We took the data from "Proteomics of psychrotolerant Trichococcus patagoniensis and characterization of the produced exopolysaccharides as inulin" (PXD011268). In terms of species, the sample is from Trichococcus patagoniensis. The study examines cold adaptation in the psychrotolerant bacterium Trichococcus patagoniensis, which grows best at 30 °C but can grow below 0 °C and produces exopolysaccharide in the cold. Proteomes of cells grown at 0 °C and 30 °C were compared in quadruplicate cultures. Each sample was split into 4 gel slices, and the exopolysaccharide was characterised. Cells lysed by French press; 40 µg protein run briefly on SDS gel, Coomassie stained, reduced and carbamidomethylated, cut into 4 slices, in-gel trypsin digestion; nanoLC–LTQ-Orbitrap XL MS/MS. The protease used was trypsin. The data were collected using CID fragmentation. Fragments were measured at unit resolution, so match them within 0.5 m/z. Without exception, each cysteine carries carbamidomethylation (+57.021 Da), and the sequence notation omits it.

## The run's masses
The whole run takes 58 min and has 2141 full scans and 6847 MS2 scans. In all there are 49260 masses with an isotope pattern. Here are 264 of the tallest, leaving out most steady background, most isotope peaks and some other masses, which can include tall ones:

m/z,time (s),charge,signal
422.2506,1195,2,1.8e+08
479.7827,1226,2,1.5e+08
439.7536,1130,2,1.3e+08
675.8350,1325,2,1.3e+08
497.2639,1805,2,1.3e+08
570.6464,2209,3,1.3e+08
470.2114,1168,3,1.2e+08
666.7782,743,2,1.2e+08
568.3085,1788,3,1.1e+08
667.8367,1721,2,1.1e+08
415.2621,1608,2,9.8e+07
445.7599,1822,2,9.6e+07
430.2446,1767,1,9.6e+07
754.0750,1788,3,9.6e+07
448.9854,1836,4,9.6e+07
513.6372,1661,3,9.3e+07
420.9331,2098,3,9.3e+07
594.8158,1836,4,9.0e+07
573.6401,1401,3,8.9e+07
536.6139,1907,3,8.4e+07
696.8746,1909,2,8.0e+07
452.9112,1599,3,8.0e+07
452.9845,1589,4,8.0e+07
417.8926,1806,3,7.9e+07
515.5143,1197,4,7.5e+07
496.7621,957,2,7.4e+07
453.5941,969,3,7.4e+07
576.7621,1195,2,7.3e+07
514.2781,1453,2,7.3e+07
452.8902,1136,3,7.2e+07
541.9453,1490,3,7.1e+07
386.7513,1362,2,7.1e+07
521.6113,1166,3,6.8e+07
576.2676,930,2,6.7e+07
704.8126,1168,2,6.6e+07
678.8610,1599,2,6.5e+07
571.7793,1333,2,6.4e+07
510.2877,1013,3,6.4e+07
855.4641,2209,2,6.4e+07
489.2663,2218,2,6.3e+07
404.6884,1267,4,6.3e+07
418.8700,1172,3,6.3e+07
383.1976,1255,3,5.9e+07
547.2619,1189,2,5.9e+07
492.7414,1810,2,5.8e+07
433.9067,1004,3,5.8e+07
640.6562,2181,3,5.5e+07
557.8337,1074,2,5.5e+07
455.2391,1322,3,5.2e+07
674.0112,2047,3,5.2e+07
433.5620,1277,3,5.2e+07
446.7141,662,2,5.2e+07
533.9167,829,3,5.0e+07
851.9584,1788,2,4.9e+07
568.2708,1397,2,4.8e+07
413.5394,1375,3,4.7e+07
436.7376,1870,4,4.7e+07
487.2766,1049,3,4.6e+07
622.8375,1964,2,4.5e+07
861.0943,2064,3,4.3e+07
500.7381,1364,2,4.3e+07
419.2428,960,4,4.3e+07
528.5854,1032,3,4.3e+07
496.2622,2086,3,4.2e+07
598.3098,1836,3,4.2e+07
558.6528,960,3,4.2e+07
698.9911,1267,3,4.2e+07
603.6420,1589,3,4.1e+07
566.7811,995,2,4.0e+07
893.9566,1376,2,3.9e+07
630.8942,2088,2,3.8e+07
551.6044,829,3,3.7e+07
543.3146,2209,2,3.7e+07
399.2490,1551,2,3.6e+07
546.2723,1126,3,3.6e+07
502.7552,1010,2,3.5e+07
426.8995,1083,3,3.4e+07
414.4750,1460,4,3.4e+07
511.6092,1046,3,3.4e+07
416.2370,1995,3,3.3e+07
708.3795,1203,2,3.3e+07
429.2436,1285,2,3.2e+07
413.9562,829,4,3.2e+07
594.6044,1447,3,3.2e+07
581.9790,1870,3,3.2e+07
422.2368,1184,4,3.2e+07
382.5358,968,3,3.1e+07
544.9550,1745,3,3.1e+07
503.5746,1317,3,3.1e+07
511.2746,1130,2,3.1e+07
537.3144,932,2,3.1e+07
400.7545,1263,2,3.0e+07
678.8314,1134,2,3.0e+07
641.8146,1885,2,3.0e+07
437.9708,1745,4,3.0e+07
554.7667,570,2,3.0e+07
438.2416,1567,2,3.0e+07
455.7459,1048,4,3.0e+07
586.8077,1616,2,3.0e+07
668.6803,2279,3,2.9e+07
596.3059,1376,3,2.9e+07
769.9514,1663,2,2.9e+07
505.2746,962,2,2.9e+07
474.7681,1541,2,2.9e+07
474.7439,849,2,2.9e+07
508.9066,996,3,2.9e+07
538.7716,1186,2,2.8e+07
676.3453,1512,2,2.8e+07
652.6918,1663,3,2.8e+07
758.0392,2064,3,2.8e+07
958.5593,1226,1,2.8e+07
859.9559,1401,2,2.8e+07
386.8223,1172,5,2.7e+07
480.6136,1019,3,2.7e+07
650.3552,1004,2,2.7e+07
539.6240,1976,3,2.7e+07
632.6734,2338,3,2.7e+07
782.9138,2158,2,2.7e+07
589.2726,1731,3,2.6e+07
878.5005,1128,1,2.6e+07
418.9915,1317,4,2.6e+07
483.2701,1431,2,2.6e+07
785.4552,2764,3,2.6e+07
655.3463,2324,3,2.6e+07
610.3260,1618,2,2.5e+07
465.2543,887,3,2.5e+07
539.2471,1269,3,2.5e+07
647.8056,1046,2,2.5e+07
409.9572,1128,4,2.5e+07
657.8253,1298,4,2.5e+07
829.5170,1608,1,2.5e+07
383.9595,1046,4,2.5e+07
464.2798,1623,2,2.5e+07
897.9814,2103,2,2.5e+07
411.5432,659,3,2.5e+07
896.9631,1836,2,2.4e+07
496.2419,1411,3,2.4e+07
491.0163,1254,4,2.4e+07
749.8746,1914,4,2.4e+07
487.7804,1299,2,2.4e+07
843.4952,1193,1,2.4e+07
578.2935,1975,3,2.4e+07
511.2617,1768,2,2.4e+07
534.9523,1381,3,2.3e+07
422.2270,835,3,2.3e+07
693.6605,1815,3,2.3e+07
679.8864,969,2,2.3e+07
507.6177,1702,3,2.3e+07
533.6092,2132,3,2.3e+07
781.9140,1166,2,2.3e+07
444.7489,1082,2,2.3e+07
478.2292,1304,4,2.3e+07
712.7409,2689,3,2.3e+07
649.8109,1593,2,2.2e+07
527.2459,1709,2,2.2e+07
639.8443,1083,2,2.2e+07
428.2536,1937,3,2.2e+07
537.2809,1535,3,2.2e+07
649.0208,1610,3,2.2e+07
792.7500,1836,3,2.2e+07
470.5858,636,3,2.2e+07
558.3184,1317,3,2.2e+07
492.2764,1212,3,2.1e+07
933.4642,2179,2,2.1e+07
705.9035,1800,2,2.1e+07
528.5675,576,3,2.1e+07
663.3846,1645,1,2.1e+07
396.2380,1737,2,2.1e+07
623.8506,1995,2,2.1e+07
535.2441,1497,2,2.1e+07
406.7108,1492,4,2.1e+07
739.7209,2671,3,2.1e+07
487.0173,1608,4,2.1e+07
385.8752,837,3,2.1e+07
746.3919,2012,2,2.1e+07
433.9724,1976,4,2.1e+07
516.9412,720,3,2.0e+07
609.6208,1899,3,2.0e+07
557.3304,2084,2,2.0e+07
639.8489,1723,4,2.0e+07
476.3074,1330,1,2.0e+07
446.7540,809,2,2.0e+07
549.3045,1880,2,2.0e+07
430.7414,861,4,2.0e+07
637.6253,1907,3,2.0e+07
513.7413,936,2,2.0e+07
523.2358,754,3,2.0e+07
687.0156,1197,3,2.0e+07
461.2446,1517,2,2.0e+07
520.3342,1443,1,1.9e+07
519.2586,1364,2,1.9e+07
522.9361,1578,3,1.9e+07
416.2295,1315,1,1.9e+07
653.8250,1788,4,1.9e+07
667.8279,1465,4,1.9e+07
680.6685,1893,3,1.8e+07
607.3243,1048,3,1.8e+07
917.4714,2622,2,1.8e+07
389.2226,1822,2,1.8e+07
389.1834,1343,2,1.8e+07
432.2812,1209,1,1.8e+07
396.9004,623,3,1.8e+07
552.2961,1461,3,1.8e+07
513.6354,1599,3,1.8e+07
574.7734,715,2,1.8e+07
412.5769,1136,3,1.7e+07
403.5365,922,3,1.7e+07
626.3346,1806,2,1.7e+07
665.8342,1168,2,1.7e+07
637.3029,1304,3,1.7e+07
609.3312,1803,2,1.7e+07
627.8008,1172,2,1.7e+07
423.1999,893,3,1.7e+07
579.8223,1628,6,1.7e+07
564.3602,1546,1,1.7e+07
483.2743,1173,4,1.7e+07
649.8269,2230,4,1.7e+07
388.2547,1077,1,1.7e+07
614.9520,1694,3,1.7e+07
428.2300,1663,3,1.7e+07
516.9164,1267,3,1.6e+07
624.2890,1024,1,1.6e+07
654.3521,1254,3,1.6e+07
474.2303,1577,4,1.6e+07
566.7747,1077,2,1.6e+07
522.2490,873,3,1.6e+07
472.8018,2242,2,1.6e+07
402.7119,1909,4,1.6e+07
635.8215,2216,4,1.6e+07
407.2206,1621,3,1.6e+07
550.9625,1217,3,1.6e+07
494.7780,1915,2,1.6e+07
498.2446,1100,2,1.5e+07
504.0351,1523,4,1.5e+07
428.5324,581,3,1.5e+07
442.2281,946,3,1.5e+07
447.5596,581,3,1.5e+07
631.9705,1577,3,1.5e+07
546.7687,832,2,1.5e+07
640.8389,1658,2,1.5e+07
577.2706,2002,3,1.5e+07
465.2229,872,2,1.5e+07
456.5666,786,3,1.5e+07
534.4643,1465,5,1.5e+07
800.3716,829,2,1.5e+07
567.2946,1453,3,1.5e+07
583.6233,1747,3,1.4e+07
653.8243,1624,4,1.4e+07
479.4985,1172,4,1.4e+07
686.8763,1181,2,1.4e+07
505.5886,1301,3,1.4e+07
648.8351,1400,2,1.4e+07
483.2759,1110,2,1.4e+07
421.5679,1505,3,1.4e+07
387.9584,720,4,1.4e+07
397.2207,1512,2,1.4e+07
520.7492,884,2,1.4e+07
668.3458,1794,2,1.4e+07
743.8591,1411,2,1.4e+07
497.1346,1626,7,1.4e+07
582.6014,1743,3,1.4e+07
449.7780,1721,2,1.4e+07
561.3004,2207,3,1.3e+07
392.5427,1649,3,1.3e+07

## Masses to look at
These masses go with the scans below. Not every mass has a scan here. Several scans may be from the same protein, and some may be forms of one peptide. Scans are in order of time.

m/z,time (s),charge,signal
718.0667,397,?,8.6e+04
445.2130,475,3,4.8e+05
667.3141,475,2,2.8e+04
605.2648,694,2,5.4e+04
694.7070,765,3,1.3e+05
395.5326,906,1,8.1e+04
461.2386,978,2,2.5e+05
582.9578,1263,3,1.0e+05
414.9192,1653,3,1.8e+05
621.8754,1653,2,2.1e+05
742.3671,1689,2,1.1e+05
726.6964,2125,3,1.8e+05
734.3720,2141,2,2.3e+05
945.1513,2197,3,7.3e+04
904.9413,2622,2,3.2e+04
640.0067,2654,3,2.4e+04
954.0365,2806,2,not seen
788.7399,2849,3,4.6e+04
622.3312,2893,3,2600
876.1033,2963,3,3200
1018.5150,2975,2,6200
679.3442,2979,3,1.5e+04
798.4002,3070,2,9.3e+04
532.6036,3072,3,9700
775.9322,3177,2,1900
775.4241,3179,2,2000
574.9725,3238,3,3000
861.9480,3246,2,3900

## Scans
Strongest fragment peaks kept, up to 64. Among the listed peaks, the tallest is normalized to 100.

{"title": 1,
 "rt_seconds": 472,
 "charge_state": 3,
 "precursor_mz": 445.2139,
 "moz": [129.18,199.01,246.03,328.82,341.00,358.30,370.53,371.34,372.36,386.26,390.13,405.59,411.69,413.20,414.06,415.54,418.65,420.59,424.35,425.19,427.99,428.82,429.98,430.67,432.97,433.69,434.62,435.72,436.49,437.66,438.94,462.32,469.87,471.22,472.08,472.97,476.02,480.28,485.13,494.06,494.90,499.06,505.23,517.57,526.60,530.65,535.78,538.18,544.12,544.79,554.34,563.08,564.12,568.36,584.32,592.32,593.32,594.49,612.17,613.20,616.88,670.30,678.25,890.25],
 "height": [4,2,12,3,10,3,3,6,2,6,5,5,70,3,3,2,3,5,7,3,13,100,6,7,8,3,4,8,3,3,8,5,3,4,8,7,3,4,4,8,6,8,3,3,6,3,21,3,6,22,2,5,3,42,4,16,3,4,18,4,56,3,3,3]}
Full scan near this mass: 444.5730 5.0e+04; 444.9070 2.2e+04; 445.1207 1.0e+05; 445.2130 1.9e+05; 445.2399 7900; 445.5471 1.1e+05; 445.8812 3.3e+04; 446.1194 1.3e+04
Candidate sequences: {"TPGREDDSTEVK": 0.99}
From: PTS system IIA component (Glc family) /PTS system IIB component (Glc family) /PTS system IIC component (Glc family) (C8U37_11112, A0A2T5IJD2)
Peak annotations:
199.01  b2
246.03  y2
328.82  b6^2
386.26  b7^2
411.69  y11^3
480.28  b9^2
535.78  b10-18^2
544.79  b10^2
568.36  y10^2
616.88  y11^2
678.25  y6

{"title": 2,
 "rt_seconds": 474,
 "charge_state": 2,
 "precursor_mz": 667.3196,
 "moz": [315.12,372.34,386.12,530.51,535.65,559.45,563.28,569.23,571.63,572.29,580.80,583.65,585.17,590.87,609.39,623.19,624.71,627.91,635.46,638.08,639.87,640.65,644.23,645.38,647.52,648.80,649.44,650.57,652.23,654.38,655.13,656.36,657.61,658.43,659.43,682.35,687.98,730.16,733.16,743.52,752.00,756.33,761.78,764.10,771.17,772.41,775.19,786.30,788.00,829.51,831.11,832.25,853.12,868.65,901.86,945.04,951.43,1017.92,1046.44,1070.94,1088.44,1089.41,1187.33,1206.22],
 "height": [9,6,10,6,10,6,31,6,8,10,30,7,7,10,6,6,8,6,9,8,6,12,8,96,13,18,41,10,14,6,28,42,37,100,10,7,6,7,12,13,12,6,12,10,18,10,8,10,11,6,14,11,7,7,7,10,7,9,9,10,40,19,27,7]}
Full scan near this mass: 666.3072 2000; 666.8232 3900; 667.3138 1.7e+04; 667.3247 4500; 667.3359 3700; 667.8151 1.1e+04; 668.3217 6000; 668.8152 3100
Candidate sequences: {"TPGREDDSTEVK": 0.90}
From: PTS system IIA component (Glc family) /PTS system IIB component (Glc family) /PTS system IIC component (Glc family) (C8U37_11112, A0A2T5IJD2)
Peak annotations:
563.28  y5
656.36  b6
658.43  p-18^2
771.17  b7
775.19  y7-18
1088.44  b10
1089.41  b10 13C
1187.33  b11

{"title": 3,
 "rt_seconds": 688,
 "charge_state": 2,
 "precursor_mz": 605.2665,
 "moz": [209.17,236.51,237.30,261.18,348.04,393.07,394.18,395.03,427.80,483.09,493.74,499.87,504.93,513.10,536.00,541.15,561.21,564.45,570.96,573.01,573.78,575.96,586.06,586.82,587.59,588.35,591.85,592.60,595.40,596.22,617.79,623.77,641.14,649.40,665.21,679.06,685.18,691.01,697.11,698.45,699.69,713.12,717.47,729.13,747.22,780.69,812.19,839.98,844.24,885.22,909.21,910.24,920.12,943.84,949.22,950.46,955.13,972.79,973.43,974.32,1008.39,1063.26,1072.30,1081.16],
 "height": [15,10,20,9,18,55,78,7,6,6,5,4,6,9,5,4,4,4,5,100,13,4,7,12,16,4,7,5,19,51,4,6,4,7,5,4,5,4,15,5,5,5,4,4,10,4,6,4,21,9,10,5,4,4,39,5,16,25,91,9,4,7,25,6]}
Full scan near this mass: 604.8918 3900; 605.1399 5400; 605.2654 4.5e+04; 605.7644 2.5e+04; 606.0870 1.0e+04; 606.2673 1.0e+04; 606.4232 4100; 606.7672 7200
Candidate sequences: {"HVEFSM(+15.99)SDNK": 0.99}
From: DNA topoisomerase 4 subunit B (parE, A0A2T5IKV5)
Peak annotations:
209.17  a2
237.30  b2
261.18  y2
348.04  b3-18
513.10  b4
596.22  p-18^2
697.11  y6
729.13  b6-18
747.22  b6
844.24  y7
949.22  b8
973.43  y8
974.32  y8 13C
1063.26  b9
1072.30  y9

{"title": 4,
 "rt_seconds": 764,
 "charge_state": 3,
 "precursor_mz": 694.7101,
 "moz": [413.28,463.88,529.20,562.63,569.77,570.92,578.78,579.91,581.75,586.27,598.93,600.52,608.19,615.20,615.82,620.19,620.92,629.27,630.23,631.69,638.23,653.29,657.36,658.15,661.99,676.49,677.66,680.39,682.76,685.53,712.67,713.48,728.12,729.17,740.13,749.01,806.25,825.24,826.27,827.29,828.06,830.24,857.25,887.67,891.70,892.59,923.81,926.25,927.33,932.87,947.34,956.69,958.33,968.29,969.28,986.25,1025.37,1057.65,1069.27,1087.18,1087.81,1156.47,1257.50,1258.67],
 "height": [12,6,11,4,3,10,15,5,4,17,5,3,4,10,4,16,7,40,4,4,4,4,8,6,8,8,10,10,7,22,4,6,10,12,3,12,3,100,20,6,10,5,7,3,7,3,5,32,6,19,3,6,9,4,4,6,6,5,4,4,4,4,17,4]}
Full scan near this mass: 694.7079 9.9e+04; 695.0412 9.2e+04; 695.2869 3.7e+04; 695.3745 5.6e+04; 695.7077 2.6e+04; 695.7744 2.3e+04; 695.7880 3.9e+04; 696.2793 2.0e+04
Candidate sequences: {"AVEKTEAKAEVTPAAPAAEAK": 0.99}
From: PTS system IIA component (Glc family) /PTS system IIB component (Glc family) /PTS system IIC component (Glc family) (C8U37_11112, A0A2T5IJD2)
Peak annotations:
413.28  y9^2
463.88  y10^2
529.20  b5 or b10^2
578.78  b11^2
586.27  y6
620.19  b12-18^2
629.27  b12^2
657.36  y7
677.66  b13^2 or y14^2
728.12  y8
729.17  b7
749.01  b15^2
825.24  y9
826.27  y9 13C
828.06  y17^2
857.25  b8
926.25  y10
927.33  y10 13C
932.87  b19^2
968.29  b20^2
1025.37  y11
1156.47  b11
1257.50  b12
1258.67  b12 13C

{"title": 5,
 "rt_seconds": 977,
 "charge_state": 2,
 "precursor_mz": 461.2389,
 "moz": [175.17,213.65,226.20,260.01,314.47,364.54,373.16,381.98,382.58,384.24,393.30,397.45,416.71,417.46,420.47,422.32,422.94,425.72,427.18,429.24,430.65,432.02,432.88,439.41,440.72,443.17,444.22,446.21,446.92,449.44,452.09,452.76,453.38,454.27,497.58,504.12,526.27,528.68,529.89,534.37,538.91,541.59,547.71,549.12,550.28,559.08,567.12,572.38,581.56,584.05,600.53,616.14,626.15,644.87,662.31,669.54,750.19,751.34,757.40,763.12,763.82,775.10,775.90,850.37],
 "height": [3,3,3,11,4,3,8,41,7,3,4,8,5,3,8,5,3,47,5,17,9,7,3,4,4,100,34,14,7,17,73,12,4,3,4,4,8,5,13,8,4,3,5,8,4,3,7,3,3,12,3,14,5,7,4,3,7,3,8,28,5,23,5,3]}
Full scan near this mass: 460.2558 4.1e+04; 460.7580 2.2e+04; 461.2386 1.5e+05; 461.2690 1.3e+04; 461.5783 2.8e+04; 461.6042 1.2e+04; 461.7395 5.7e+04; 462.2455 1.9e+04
Candidate sequences: {"ASM(+15.99)QDILK": 0.98}
From: DNA topoisomerase 4 subunit B (parE, A0A2T5IKV5)
Peak annotations:
260.01  y2
373.16  y3
381.98  y6^2
425.72  y7^2
452.09  p-18^2
549.12  b5
616.14  y5
763.12  y6
775.10  b7
850.37  y7

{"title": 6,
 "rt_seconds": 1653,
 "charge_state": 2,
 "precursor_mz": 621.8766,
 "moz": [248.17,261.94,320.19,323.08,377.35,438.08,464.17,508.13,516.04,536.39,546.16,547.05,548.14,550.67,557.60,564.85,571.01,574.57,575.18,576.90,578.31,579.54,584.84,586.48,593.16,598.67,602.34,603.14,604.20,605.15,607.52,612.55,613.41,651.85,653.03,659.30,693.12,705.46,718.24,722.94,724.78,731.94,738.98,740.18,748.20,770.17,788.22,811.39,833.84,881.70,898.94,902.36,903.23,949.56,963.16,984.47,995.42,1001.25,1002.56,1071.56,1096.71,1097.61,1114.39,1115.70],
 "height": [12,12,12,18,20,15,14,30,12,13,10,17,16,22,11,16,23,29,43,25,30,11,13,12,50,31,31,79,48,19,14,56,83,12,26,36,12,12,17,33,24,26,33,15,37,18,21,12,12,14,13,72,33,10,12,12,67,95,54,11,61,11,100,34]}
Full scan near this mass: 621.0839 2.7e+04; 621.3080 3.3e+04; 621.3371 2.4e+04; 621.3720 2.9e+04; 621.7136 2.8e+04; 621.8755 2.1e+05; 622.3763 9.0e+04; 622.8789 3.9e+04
Candidate sequences: {"KLVNELNALTK": 0.99}
From: Beta-galactosidase (C8U37_11660, A0A2T5IG11)
Peak annotations:
248.17  y2
323.08  b3-18
438.08  b4-17
546.16  y5
612.55  p-18^2
659.30  y6
788.22  y7
811.39  b7
902.36  y8
903.23  y8 13C
984.47  y9-17
995.42  b9
1001.25  y9
1114.39  y10

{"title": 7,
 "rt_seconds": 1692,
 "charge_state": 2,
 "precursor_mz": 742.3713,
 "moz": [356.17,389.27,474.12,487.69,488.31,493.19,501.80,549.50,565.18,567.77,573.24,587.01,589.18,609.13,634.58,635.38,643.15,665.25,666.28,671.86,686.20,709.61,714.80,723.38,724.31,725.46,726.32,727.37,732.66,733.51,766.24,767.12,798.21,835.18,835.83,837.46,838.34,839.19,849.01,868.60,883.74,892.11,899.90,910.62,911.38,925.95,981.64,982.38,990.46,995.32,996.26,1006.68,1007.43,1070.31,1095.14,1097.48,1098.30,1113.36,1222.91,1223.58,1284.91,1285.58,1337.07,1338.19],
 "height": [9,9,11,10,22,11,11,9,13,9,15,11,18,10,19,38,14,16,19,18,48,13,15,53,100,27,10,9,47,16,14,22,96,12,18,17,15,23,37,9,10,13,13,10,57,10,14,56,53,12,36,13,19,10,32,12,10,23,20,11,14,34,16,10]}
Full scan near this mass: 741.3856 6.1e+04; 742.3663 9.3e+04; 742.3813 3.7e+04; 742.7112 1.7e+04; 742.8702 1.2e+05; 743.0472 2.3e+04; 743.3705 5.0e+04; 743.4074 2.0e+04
Candidate sequences: {"VVGDMALYM(+15.99)VQNK": 0.99}
From: Pyruvate carboxylase (C8U37_10548, A0A2T5IMW3)
Peak annotations:
389.27  y3
474.12  a5
488.31  y4
573.24  b6
635.38  y5
643.15  y11^2
686.20  b7
798.21  y6
911.38  y7
982.38  y8
996.26  b9
1095.14  b10
1113.36  y9
1223.58  b11
1285.58  y11

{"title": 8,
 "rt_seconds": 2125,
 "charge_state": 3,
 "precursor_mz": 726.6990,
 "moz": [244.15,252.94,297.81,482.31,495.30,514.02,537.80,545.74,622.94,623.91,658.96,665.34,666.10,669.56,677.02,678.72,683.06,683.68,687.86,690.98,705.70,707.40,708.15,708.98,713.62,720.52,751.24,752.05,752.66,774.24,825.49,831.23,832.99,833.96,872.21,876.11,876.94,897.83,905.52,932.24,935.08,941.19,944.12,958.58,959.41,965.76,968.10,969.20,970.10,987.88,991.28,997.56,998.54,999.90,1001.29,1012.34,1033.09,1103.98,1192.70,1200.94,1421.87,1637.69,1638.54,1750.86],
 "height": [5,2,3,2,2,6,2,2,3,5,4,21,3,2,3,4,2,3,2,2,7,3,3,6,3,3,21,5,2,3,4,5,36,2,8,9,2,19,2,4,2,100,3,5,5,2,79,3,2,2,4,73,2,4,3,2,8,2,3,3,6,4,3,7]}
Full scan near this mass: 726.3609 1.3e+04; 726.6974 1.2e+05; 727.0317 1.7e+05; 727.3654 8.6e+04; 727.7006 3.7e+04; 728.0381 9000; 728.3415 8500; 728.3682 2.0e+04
Candidate sequences: {"LAISEYGAEGILQYHSSDPK": 0.99}
From: Beta-galactosidase (C8U37_11660, A0A2T5IG11)
Peak annotations:
244.15  y2
514.02  b5
537.80  y9^2
622.94  y11^2
665.34  y18^3
677.02  b6
751.24  y14^2
832.99  y15^2 or y7
897.83  y16^2
941.19  y17^2
968.10  b18^2
991.28  b10
997.56  y18^2
1033.09  y19^2

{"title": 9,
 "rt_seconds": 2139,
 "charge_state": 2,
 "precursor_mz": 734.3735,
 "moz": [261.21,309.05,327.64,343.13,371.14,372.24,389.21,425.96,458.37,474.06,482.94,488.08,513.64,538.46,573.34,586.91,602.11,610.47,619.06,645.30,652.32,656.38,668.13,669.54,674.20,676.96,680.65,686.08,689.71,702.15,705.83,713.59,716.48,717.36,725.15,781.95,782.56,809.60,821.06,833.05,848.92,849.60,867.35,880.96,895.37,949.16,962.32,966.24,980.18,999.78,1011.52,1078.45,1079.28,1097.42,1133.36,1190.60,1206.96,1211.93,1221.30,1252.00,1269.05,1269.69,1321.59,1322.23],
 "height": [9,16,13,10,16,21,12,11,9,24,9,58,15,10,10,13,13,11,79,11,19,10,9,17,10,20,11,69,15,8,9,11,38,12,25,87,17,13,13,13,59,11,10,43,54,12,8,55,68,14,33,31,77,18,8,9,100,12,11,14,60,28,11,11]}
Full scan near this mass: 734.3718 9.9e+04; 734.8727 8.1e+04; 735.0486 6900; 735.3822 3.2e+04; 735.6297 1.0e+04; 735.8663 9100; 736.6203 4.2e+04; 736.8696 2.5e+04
Compared with scan 7, the neutral mass is about 16.00 Da lighter. Recurring here: scan 7's b7 and y4. Moved by the same mass: scan 7's b9 to 980.18, b10 to 1079.28, y5 to 619.06, y7 to 895.37, y8 to 966.24.
Candidate sequences: {"VVGDMALYMVQNK": 0.99}
From: Pyruvate carboxylase (C8U37_10548, A0A2T5IMW3)
Peak annotations:
474.06  a5
488.08  y4
602.11  y5-17
619.06  y5
668.13  b7-18
686.08  b7
725.15  p-18^2
895.37  y7
966.24  y8
980.18  b9
1079.28  b10
1097.42  y9

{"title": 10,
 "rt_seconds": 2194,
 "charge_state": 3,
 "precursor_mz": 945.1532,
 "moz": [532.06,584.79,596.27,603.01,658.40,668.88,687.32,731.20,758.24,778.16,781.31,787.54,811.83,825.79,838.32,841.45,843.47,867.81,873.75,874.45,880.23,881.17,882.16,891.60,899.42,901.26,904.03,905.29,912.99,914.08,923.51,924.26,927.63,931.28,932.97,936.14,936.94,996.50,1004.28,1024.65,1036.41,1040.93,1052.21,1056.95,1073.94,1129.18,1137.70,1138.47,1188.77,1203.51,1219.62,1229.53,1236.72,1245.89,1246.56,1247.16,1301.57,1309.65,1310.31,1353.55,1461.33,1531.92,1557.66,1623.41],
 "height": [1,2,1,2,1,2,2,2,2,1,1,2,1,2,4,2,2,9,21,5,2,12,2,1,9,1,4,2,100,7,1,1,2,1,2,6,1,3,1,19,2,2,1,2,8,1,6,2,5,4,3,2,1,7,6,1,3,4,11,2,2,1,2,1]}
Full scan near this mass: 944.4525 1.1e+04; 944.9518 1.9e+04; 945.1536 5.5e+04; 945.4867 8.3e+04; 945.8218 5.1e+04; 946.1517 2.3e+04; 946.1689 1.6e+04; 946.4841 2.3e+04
Candidate sequences: {"TIQDTQVGDTVTLANNPASEALAGYRK": 0.90}
From: Elongation factor 4 (lepA, A0A2T5ILN8)
Peak annotations:
687.32  b6
838.32  y16^2
867.81  y25-18^3
873.75  y25^3
996.50  y19^2
1024.65  y20^2
1073.94  y21^2
1188.77  y23^2
1310.31  y25^2
1557.66  b15

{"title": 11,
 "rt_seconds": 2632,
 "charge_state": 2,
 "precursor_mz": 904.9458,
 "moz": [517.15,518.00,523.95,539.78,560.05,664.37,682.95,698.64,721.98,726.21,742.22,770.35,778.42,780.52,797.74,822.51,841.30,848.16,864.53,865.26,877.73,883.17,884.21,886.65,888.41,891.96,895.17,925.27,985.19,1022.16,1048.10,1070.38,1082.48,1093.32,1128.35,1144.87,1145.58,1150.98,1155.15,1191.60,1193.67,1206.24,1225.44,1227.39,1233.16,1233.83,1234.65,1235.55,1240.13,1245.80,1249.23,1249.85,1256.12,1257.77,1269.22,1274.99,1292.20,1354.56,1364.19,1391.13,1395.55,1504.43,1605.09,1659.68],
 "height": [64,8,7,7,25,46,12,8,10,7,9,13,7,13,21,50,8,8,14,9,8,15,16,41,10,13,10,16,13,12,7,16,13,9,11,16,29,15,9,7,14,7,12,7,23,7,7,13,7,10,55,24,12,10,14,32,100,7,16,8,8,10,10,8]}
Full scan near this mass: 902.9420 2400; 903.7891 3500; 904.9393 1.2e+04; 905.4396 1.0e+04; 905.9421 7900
Candidate sequences: {"ITTEDPLNNFFPDTGK": 0.99}
From: Pyruvate carboxylase (C8U37_10548, A0A2T5IMW3)
Peak annotations:
517.15  y5
518.00  y5 13C
560.05  b5
664.37  y6
682.95  y12^2
742.22  a7
770.35  b7
797.74  y14^2
848.16  y15^2
884.21  b8
925.27  y8
1128.35  b10-17
1145.58  b10
1249.23  y11
1292.20  b11
1504.43  b13

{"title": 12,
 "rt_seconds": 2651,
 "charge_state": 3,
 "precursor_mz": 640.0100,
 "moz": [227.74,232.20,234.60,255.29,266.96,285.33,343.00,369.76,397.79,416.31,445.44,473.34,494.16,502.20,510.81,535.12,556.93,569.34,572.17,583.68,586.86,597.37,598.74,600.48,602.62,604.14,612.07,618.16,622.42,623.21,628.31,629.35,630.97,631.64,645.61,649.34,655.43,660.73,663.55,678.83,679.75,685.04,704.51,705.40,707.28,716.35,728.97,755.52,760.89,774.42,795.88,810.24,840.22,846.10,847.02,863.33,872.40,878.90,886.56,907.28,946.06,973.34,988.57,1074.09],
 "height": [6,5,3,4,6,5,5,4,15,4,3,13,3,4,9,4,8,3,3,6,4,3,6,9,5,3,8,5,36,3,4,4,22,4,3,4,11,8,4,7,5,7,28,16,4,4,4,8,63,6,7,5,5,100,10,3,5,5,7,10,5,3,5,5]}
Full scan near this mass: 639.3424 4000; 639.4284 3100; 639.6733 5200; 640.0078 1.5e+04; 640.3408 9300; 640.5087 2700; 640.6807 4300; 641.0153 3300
Candidate sequences: {"NLGLISEVFKDGNDLQR": 0.99}
From: Amidophosphoribosyltransferase (purF, A0A2T5IIH2)
Peak annotations:
227.74  b2
397.79  b4 or y10^3
473.34  y8^2
660.73  y11^2
704.51  y12^2
760.89  y13^2
846.10  y15^2
973.34  b9

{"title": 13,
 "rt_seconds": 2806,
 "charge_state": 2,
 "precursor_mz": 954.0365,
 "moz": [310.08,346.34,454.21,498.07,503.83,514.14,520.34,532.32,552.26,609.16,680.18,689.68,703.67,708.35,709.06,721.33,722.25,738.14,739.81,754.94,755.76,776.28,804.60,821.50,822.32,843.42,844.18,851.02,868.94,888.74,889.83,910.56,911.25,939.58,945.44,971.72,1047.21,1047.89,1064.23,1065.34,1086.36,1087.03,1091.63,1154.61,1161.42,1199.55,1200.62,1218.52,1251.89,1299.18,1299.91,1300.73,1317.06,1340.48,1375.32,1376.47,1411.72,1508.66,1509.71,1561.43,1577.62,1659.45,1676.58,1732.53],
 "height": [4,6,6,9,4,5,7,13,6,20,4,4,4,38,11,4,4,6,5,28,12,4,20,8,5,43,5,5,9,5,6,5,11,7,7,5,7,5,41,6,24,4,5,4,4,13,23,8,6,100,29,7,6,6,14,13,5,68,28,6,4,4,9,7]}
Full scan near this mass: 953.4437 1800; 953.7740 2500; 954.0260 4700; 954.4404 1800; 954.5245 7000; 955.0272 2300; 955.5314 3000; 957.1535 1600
Candidate sequences: {"AVEVPLVIENPTLWNGR": 0.90}
From: Beta-galactosidase (C8U37_11660, A0A2T5IG11)
Peak annotations:
346.34  y3
514.14  y4-18
532.32  y4
609.16  b6
708.35  b7
754.94  y13^2
804.60  y14^2
821.50  b8
822.32  b8 13C
843.42  y7
868.94  y15^2
939.58  y8-18
1064.23  b10
1065.34  b10 13C
1086.36  y9
1161.42  b11
1199.55  y10
1411.72  y12
1508.66  y13
1509.71  y13 13C

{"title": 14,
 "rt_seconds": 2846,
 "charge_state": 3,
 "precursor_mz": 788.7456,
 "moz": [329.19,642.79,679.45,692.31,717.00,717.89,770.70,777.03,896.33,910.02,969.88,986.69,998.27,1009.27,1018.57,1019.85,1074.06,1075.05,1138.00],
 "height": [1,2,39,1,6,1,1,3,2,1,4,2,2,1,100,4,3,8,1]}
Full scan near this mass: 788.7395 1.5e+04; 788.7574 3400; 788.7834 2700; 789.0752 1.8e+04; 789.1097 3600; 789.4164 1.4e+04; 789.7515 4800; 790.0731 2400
Candidate sequences: {"TNIPFM(+15.99)FNVITHPIFVSGDAK": 0.90}
From: Pyruvate carboxylase (C8U37_10548, A0A2T5IMW3)
Peak annotations:
329.19  b3
679.45  y18^3
969.88  y17^2
1018.57  y18^2
1074.06  b19^2
1075.05  y19^2

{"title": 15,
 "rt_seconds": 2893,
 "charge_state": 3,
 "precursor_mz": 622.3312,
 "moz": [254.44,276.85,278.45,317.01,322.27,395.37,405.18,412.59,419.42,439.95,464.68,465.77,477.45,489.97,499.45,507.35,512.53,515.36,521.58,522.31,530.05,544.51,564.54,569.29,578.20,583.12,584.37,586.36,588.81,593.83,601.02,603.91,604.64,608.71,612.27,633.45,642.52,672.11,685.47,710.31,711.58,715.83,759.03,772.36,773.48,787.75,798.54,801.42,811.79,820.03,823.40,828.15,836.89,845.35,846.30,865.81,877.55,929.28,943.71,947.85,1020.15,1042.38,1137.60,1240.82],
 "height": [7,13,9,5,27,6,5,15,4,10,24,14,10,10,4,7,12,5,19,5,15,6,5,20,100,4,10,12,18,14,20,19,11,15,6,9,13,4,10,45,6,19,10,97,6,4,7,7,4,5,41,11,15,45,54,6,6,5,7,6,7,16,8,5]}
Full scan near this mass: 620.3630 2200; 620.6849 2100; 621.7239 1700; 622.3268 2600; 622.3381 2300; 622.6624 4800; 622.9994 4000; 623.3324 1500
Candidate sequences: {"LRAQM(+15.99)PDTLLQM(+15.99)LFR": 0.99}
From: Pyruvate carboxylase (C8U37_10548, A0A2T5IMW3)
Peak annotations:
322.27  y2
521.58  b9^2
569.29  b10-18^2
578.20  b10^2
633.45  b11-18^2
642.52  b11^2
710.31  y5
715.83  b12^2
772.36  b13^2
798.54  y13^2
823.40  y6
836.89  b14-18^2
846.30  b14^2
929.28  b8
1042.38  b9
1137.60  b10-18

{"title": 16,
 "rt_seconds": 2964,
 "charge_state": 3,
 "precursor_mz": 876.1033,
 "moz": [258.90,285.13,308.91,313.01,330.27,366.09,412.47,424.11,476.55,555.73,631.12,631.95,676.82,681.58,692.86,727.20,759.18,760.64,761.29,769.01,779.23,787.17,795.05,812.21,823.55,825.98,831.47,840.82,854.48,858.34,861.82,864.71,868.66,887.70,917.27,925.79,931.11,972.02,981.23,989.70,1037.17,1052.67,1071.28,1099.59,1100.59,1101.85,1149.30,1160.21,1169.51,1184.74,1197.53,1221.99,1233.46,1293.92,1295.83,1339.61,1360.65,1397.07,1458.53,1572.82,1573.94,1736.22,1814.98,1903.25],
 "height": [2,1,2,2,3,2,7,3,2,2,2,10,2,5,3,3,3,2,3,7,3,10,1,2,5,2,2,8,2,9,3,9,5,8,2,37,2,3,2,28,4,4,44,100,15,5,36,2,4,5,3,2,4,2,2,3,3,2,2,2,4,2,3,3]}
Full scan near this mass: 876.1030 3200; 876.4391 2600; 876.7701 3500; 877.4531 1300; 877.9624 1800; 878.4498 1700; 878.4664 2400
Candidate sequences: {"GSNAVGYQNYPDNGLEEFIRLAAK": 0.90}
From: Pyruvate carboxylase (C8U37_10548, A0A2T5IMW3)
Peak annotations:
330.27  b4
787.17  y14^2
831.47  b16-18^2
868.66  y15^2
925.79  y16^2
989.70  y17^2
1071.28  y18^2
1099.59  y19^2
1149.30  y20^2
1169.51  b21^2
1184.74  y21^2
1360.65  y12
1572.82  y14

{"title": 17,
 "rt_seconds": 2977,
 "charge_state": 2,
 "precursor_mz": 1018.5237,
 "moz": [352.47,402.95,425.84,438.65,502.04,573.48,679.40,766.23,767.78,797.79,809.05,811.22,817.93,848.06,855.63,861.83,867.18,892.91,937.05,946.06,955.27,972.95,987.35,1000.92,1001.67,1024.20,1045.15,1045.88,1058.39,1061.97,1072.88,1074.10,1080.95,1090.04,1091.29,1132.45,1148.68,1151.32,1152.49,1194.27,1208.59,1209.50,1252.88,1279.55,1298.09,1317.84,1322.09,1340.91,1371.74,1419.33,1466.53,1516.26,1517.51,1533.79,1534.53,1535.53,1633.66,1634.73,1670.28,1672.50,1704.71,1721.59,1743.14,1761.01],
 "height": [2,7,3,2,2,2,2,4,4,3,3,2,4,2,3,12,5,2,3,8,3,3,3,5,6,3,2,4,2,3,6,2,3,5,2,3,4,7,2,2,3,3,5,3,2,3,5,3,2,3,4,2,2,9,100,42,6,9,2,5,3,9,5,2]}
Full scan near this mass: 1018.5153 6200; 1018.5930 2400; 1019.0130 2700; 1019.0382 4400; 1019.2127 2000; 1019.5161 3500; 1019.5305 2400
Candidate sequences: {"ASIMVPNDYVGAVMEIAQK": 0.90}
From: Elongation factor 4 (lepA, A0A2T5ILN8)
Peak annotations:
402.95  b4
502.04  b5
767.78  y14^2
811.22  b8-17
1208.59  y11
1209.50  y11 13C
1517.51  y14-17
1534.53  y14
1535.53  y14 13C
1633.66  y15
1672.50  b16-18

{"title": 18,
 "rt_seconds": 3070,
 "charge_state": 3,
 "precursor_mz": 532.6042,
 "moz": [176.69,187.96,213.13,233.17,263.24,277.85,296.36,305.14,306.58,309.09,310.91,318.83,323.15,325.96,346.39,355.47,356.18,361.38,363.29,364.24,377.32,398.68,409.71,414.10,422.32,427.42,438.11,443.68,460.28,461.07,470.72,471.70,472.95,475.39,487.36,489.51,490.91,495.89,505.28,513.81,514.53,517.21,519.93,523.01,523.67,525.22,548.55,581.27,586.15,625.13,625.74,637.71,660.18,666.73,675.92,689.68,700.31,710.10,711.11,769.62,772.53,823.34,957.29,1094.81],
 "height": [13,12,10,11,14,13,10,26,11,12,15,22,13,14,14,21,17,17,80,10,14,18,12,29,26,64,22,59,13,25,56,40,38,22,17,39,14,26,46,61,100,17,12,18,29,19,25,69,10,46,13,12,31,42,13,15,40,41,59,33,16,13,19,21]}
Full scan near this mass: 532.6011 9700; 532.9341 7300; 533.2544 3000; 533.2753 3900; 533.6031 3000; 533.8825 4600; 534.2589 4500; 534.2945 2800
Relative to scan 15, this peptide measures about 269.18 Da lighter. The peaks in common include scan 15's y5 and y6. Moved by the same mass, divided by the ion's charge: scan 15's b8 to 660.18 (b6 here), b10^2 to 443.68 (b8^2 here), b12^2 to 581.27 (b10^2 here), b13^2 to 637.71 (b11^2 here).
Candidate sequences: {"AQM(+15.99)PDTLLQM(+15.99)LFR": 0.90}
From: Pyruvate carboxylase (C8U37_10548, A0A2T5IMW3)
Peak annotations:
305.14  y2-17
443.68  b8^2
581.27  b10^2
625.13  y10^2
637.71  b11^2
660.18  b6
710.10  y5
711.11  b12^2
823.34  y6

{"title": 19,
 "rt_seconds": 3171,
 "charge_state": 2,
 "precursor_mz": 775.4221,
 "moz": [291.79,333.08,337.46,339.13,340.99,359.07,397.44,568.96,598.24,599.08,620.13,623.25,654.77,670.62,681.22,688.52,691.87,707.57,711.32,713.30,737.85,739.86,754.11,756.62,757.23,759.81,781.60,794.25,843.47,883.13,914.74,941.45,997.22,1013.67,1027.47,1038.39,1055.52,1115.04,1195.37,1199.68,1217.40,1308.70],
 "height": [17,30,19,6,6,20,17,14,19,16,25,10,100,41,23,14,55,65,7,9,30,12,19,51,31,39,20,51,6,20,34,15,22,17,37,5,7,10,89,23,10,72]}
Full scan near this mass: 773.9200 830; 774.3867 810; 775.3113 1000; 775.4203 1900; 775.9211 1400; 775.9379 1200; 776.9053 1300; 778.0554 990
Candidate sequences: {"IQLPAALSFFEGTR": 0.99}
From: PTS system IIA component (Glc family) /PTS system IIB component (Glc family) /PTS system IIC component (Glc family) (C8U37_11112, A0A2T5IJD2)
Peak annotations:
333.08  y3
598.24  y11^2
654.77  y12^2
707.57  b7
756.62  y6
794.25  b8
843.47  y7
941.45  b9
1027.47  y9
1195.37  y11
1199.68  b11-18
1217.40  b11
1308.70  y12

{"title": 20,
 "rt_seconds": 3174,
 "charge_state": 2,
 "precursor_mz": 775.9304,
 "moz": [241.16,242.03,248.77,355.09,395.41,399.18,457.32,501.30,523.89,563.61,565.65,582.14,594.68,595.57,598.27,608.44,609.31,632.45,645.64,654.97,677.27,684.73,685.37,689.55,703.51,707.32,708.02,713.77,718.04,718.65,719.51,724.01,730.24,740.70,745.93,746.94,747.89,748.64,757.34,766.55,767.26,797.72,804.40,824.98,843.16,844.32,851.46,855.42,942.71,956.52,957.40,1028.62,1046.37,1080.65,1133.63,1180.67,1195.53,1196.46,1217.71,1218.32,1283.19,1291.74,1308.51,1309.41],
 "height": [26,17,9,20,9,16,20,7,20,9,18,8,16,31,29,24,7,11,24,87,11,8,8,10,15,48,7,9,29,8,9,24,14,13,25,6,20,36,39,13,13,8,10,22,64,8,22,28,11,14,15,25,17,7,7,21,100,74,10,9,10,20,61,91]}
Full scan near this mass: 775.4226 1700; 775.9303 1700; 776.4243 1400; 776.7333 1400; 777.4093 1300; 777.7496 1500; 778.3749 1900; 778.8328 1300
Candidate sequences: {"IQLPAALSFFEGTR picked at isotope +1": 0.99}
From: PTS system IIA component (Glc family) /PTS system IIB component (Glc family) /PTS system IIC component (Glc family) (C8U37_11112, A0A2T5IJD2)
Peak annotations:
242.03  b2
355.09  b3
598.27  y11^2
654.97  y12^2
707.32  b7
766.55  p-18^2
843.16  y7
844.32  y7 13C
1195.53  y11
1196.46  y11 13C
1308.51  y12

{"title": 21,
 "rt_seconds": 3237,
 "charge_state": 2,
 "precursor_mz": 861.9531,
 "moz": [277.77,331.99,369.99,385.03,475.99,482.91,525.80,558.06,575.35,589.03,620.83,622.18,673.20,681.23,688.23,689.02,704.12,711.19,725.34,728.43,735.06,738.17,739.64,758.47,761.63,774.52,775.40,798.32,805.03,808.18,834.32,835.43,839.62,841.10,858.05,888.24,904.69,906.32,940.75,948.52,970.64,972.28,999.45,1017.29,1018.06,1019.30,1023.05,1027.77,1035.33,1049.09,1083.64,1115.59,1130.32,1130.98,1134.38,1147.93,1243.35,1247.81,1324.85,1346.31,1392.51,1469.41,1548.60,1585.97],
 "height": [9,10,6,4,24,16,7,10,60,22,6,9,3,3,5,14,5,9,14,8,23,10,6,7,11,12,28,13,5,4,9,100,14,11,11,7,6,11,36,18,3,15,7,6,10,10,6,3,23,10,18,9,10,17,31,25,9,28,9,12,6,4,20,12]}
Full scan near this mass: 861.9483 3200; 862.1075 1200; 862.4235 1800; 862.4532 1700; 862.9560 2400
Candidate sequences: {"FNDVIDALM(+15.99)IPFGVR": 0.99}
From: Beta-galactosidase (C8U37_11660, A0A2T5IG11)
Peak annotations:
475.99  b4
575.35  y5
589.03  b5
688.23  y6
704.12  b6
775.40  b7
835.43  y7
888.24  b8
948.52  y8
1017.29  b9-18
1019.30  y9
1035.33  b9
1130.32  b10-18
1134.38  y10
1392.51  b12
1548.60  b14

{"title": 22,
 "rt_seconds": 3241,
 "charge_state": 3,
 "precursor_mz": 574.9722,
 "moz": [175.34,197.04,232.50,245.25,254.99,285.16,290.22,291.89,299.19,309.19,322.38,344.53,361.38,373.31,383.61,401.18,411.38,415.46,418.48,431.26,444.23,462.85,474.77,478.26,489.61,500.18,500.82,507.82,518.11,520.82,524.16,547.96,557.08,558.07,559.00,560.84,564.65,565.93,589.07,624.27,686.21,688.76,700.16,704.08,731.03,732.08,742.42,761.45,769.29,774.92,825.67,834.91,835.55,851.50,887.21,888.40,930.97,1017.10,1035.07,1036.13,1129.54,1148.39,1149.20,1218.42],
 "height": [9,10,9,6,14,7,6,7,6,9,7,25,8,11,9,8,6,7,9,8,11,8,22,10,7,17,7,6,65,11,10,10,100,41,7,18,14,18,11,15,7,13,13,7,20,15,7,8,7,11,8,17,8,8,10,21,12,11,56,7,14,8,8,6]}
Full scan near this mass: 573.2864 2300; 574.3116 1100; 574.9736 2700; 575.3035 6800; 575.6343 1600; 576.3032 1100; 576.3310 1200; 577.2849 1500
Same neutral mass as scan 21, at another charge and at about the same time. Recurring here: that scan's b5, b6, b8 and y7.
Candidate sequences: {"FNDVIDALM(+15.99)IPFGVR": 0.99}
From: Beta-galactosidase (C8U37_11660, A0A2T5IG11)
Peak annotations:
344.53  y6^2
418.48  y7^2
474.77  y8^2
478.26  y4
518.11  b9^2
557.08  y5-18
558.07  y5-18 13C
565.93  b10-18^2
589.07  b5
624.27  y11^2
686.21  b6-18
704.08  b6
774.92  b14^2
835.55  y7
888.40  b8
1148.39  b10

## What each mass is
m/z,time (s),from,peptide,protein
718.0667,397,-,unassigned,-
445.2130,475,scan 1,TPGREDDSTEVK,PTS system IIA component (Glc family) /PTS system IIB component (Glc family) /PTS system IIC component (Glc family) (A0A2T5IJD2)
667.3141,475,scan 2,TPGREDDSTEVK,PTS system IIA component (Glc family) /PTS system IIB component (Glc family) /PTS system IIC component (Glc family) (A0A2T5IJD2)
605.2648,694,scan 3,HVEFSM(+15.99)SDNK,parE
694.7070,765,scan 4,AVEKTEAKAEVTPAAPAAEAK,PTS system IIA component (Glc family) /PTS system IIB component (Glc family) /PTS system IIC component (Glc family) (A0A2T5IJD2)
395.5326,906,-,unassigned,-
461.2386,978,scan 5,ASM(+15.99)QDILK,parE
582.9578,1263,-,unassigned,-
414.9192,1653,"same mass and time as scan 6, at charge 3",KLVNELNALTK,Beta-galactosidase (A0A2T5IG11)
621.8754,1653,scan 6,KLVNELNALTK,Beta-galactosidase (A0A2T5IG11)
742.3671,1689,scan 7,VVGDMALYM(+15.99)VQNK,Pyruvate carboxylase (A0A2T5IMW3)
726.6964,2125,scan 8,LAISEYGAEGILQYHSSDPK,Beta-galactosidase (A0A2T5IG11)
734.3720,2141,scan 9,VVGDMALYMVQNK,Pyruvate carboxylase (A0A2T5IMW3)
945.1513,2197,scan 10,TIQDTQVGDTVTLANNPASEALAGYRK,lepA
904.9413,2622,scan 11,ITTEDPLNNFFPDTGK,Pyruvate carboxylase (A0A2T5IMW3)
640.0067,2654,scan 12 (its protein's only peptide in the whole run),NLGLISEVFKDGNDLQR,purF (rests on one peptide)
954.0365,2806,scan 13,AVEVPLVIENPTLWNGR,Beta-galactosidase (A0A2T5IG11)
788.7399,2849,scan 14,TNIPFM(+15.99)FNVITHPIFVSGDAK,Pyruvate carboxylase (A0A2T5IMW3)
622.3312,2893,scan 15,LRAQM(+15.99)PDTLLQM(+15.99)LFR,Pyruvate carboxylase (A0A2T5IMW3)
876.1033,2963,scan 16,GSNAVGYQNYPDNGLEEFIRLAAK,Pyruvate carboxylase (A0A2T5IMW3)
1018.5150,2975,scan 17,ASIMVPNDYVGAVMEIAQK,lepA
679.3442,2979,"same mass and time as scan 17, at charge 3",ASIMVPNDYVGAVMEIAQK,lepA
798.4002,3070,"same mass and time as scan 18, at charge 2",AQM(+15.99)PDTLLQM(+15.99)LFR,Pyruvate carboxylase (A0A2T5IMW3)
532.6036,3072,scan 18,AQM(+15.99)PDTLLQM(+15.99)LFR,Pyruvate carboxylase (A0A2T5IMW3)
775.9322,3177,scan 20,IQLPAALSFFEGTR picked at isotope +1,PTS system IIA component (Glc family) /PTS system IIB component (Glc family) /PTS system IIC component (Glc family) (A0A2T5IJD2)
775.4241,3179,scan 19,IQLPAALSFFEGTR,PTS system IIA component (Glc family) /PTS system IIB component (Glc family) /PTS system IIC component (Glc family) (A0A2T5IJD2)
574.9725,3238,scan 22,FNDVIDALM(+15.99)IPFGVR,Beta-galactosidase (A0A2T5IG11)
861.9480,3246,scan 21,FNDVIDALM(+15.99)IPFGVR,Beta-galactosidase (A0A2T5IG11)

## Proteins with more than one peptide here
- Scans 1, 2, 4, 19 and 20: 3 peptides of PTS system IIA component (Glc family) /PTS system IIB component (Glc family) /PTS system IIC component (Glc family) (C8U37_11112, A0A2T5IJD2). These scans cover residues 161-174, 420-431 and 552-572 of its 724 residues.
- Scans 3 and 5: 2 peptides of DNA topoisomerase 4 subunit B (parE, A0A2T5IKV5). These scans cover residues 462-469 and 633-642 of its 689 residues.
- Scans 6, 8, 13, 21 and 22: 4 peptides of Beta-galactosidase (C8U37_11660, A0A2T5IG11). These scans cover residues 228-244, 259-273, 407-417 and 478-497 of its 768 residues.
- Scans 7, 9, 11, 14, 15, 16 and 18: 6 peptides of Pyruvate carboxylase (C8U37_10548, A0A2T5IMW3). These scans cover residues 343-358, 422-442, 596-634 and 876-888 of its 1143 residues.
- Scans 10 and 17: 2 peptides of Elongation factor 4 (lepA, A0A2T5ILN8). These scans cover residues 273-299 and 415-433 of its 607 residues.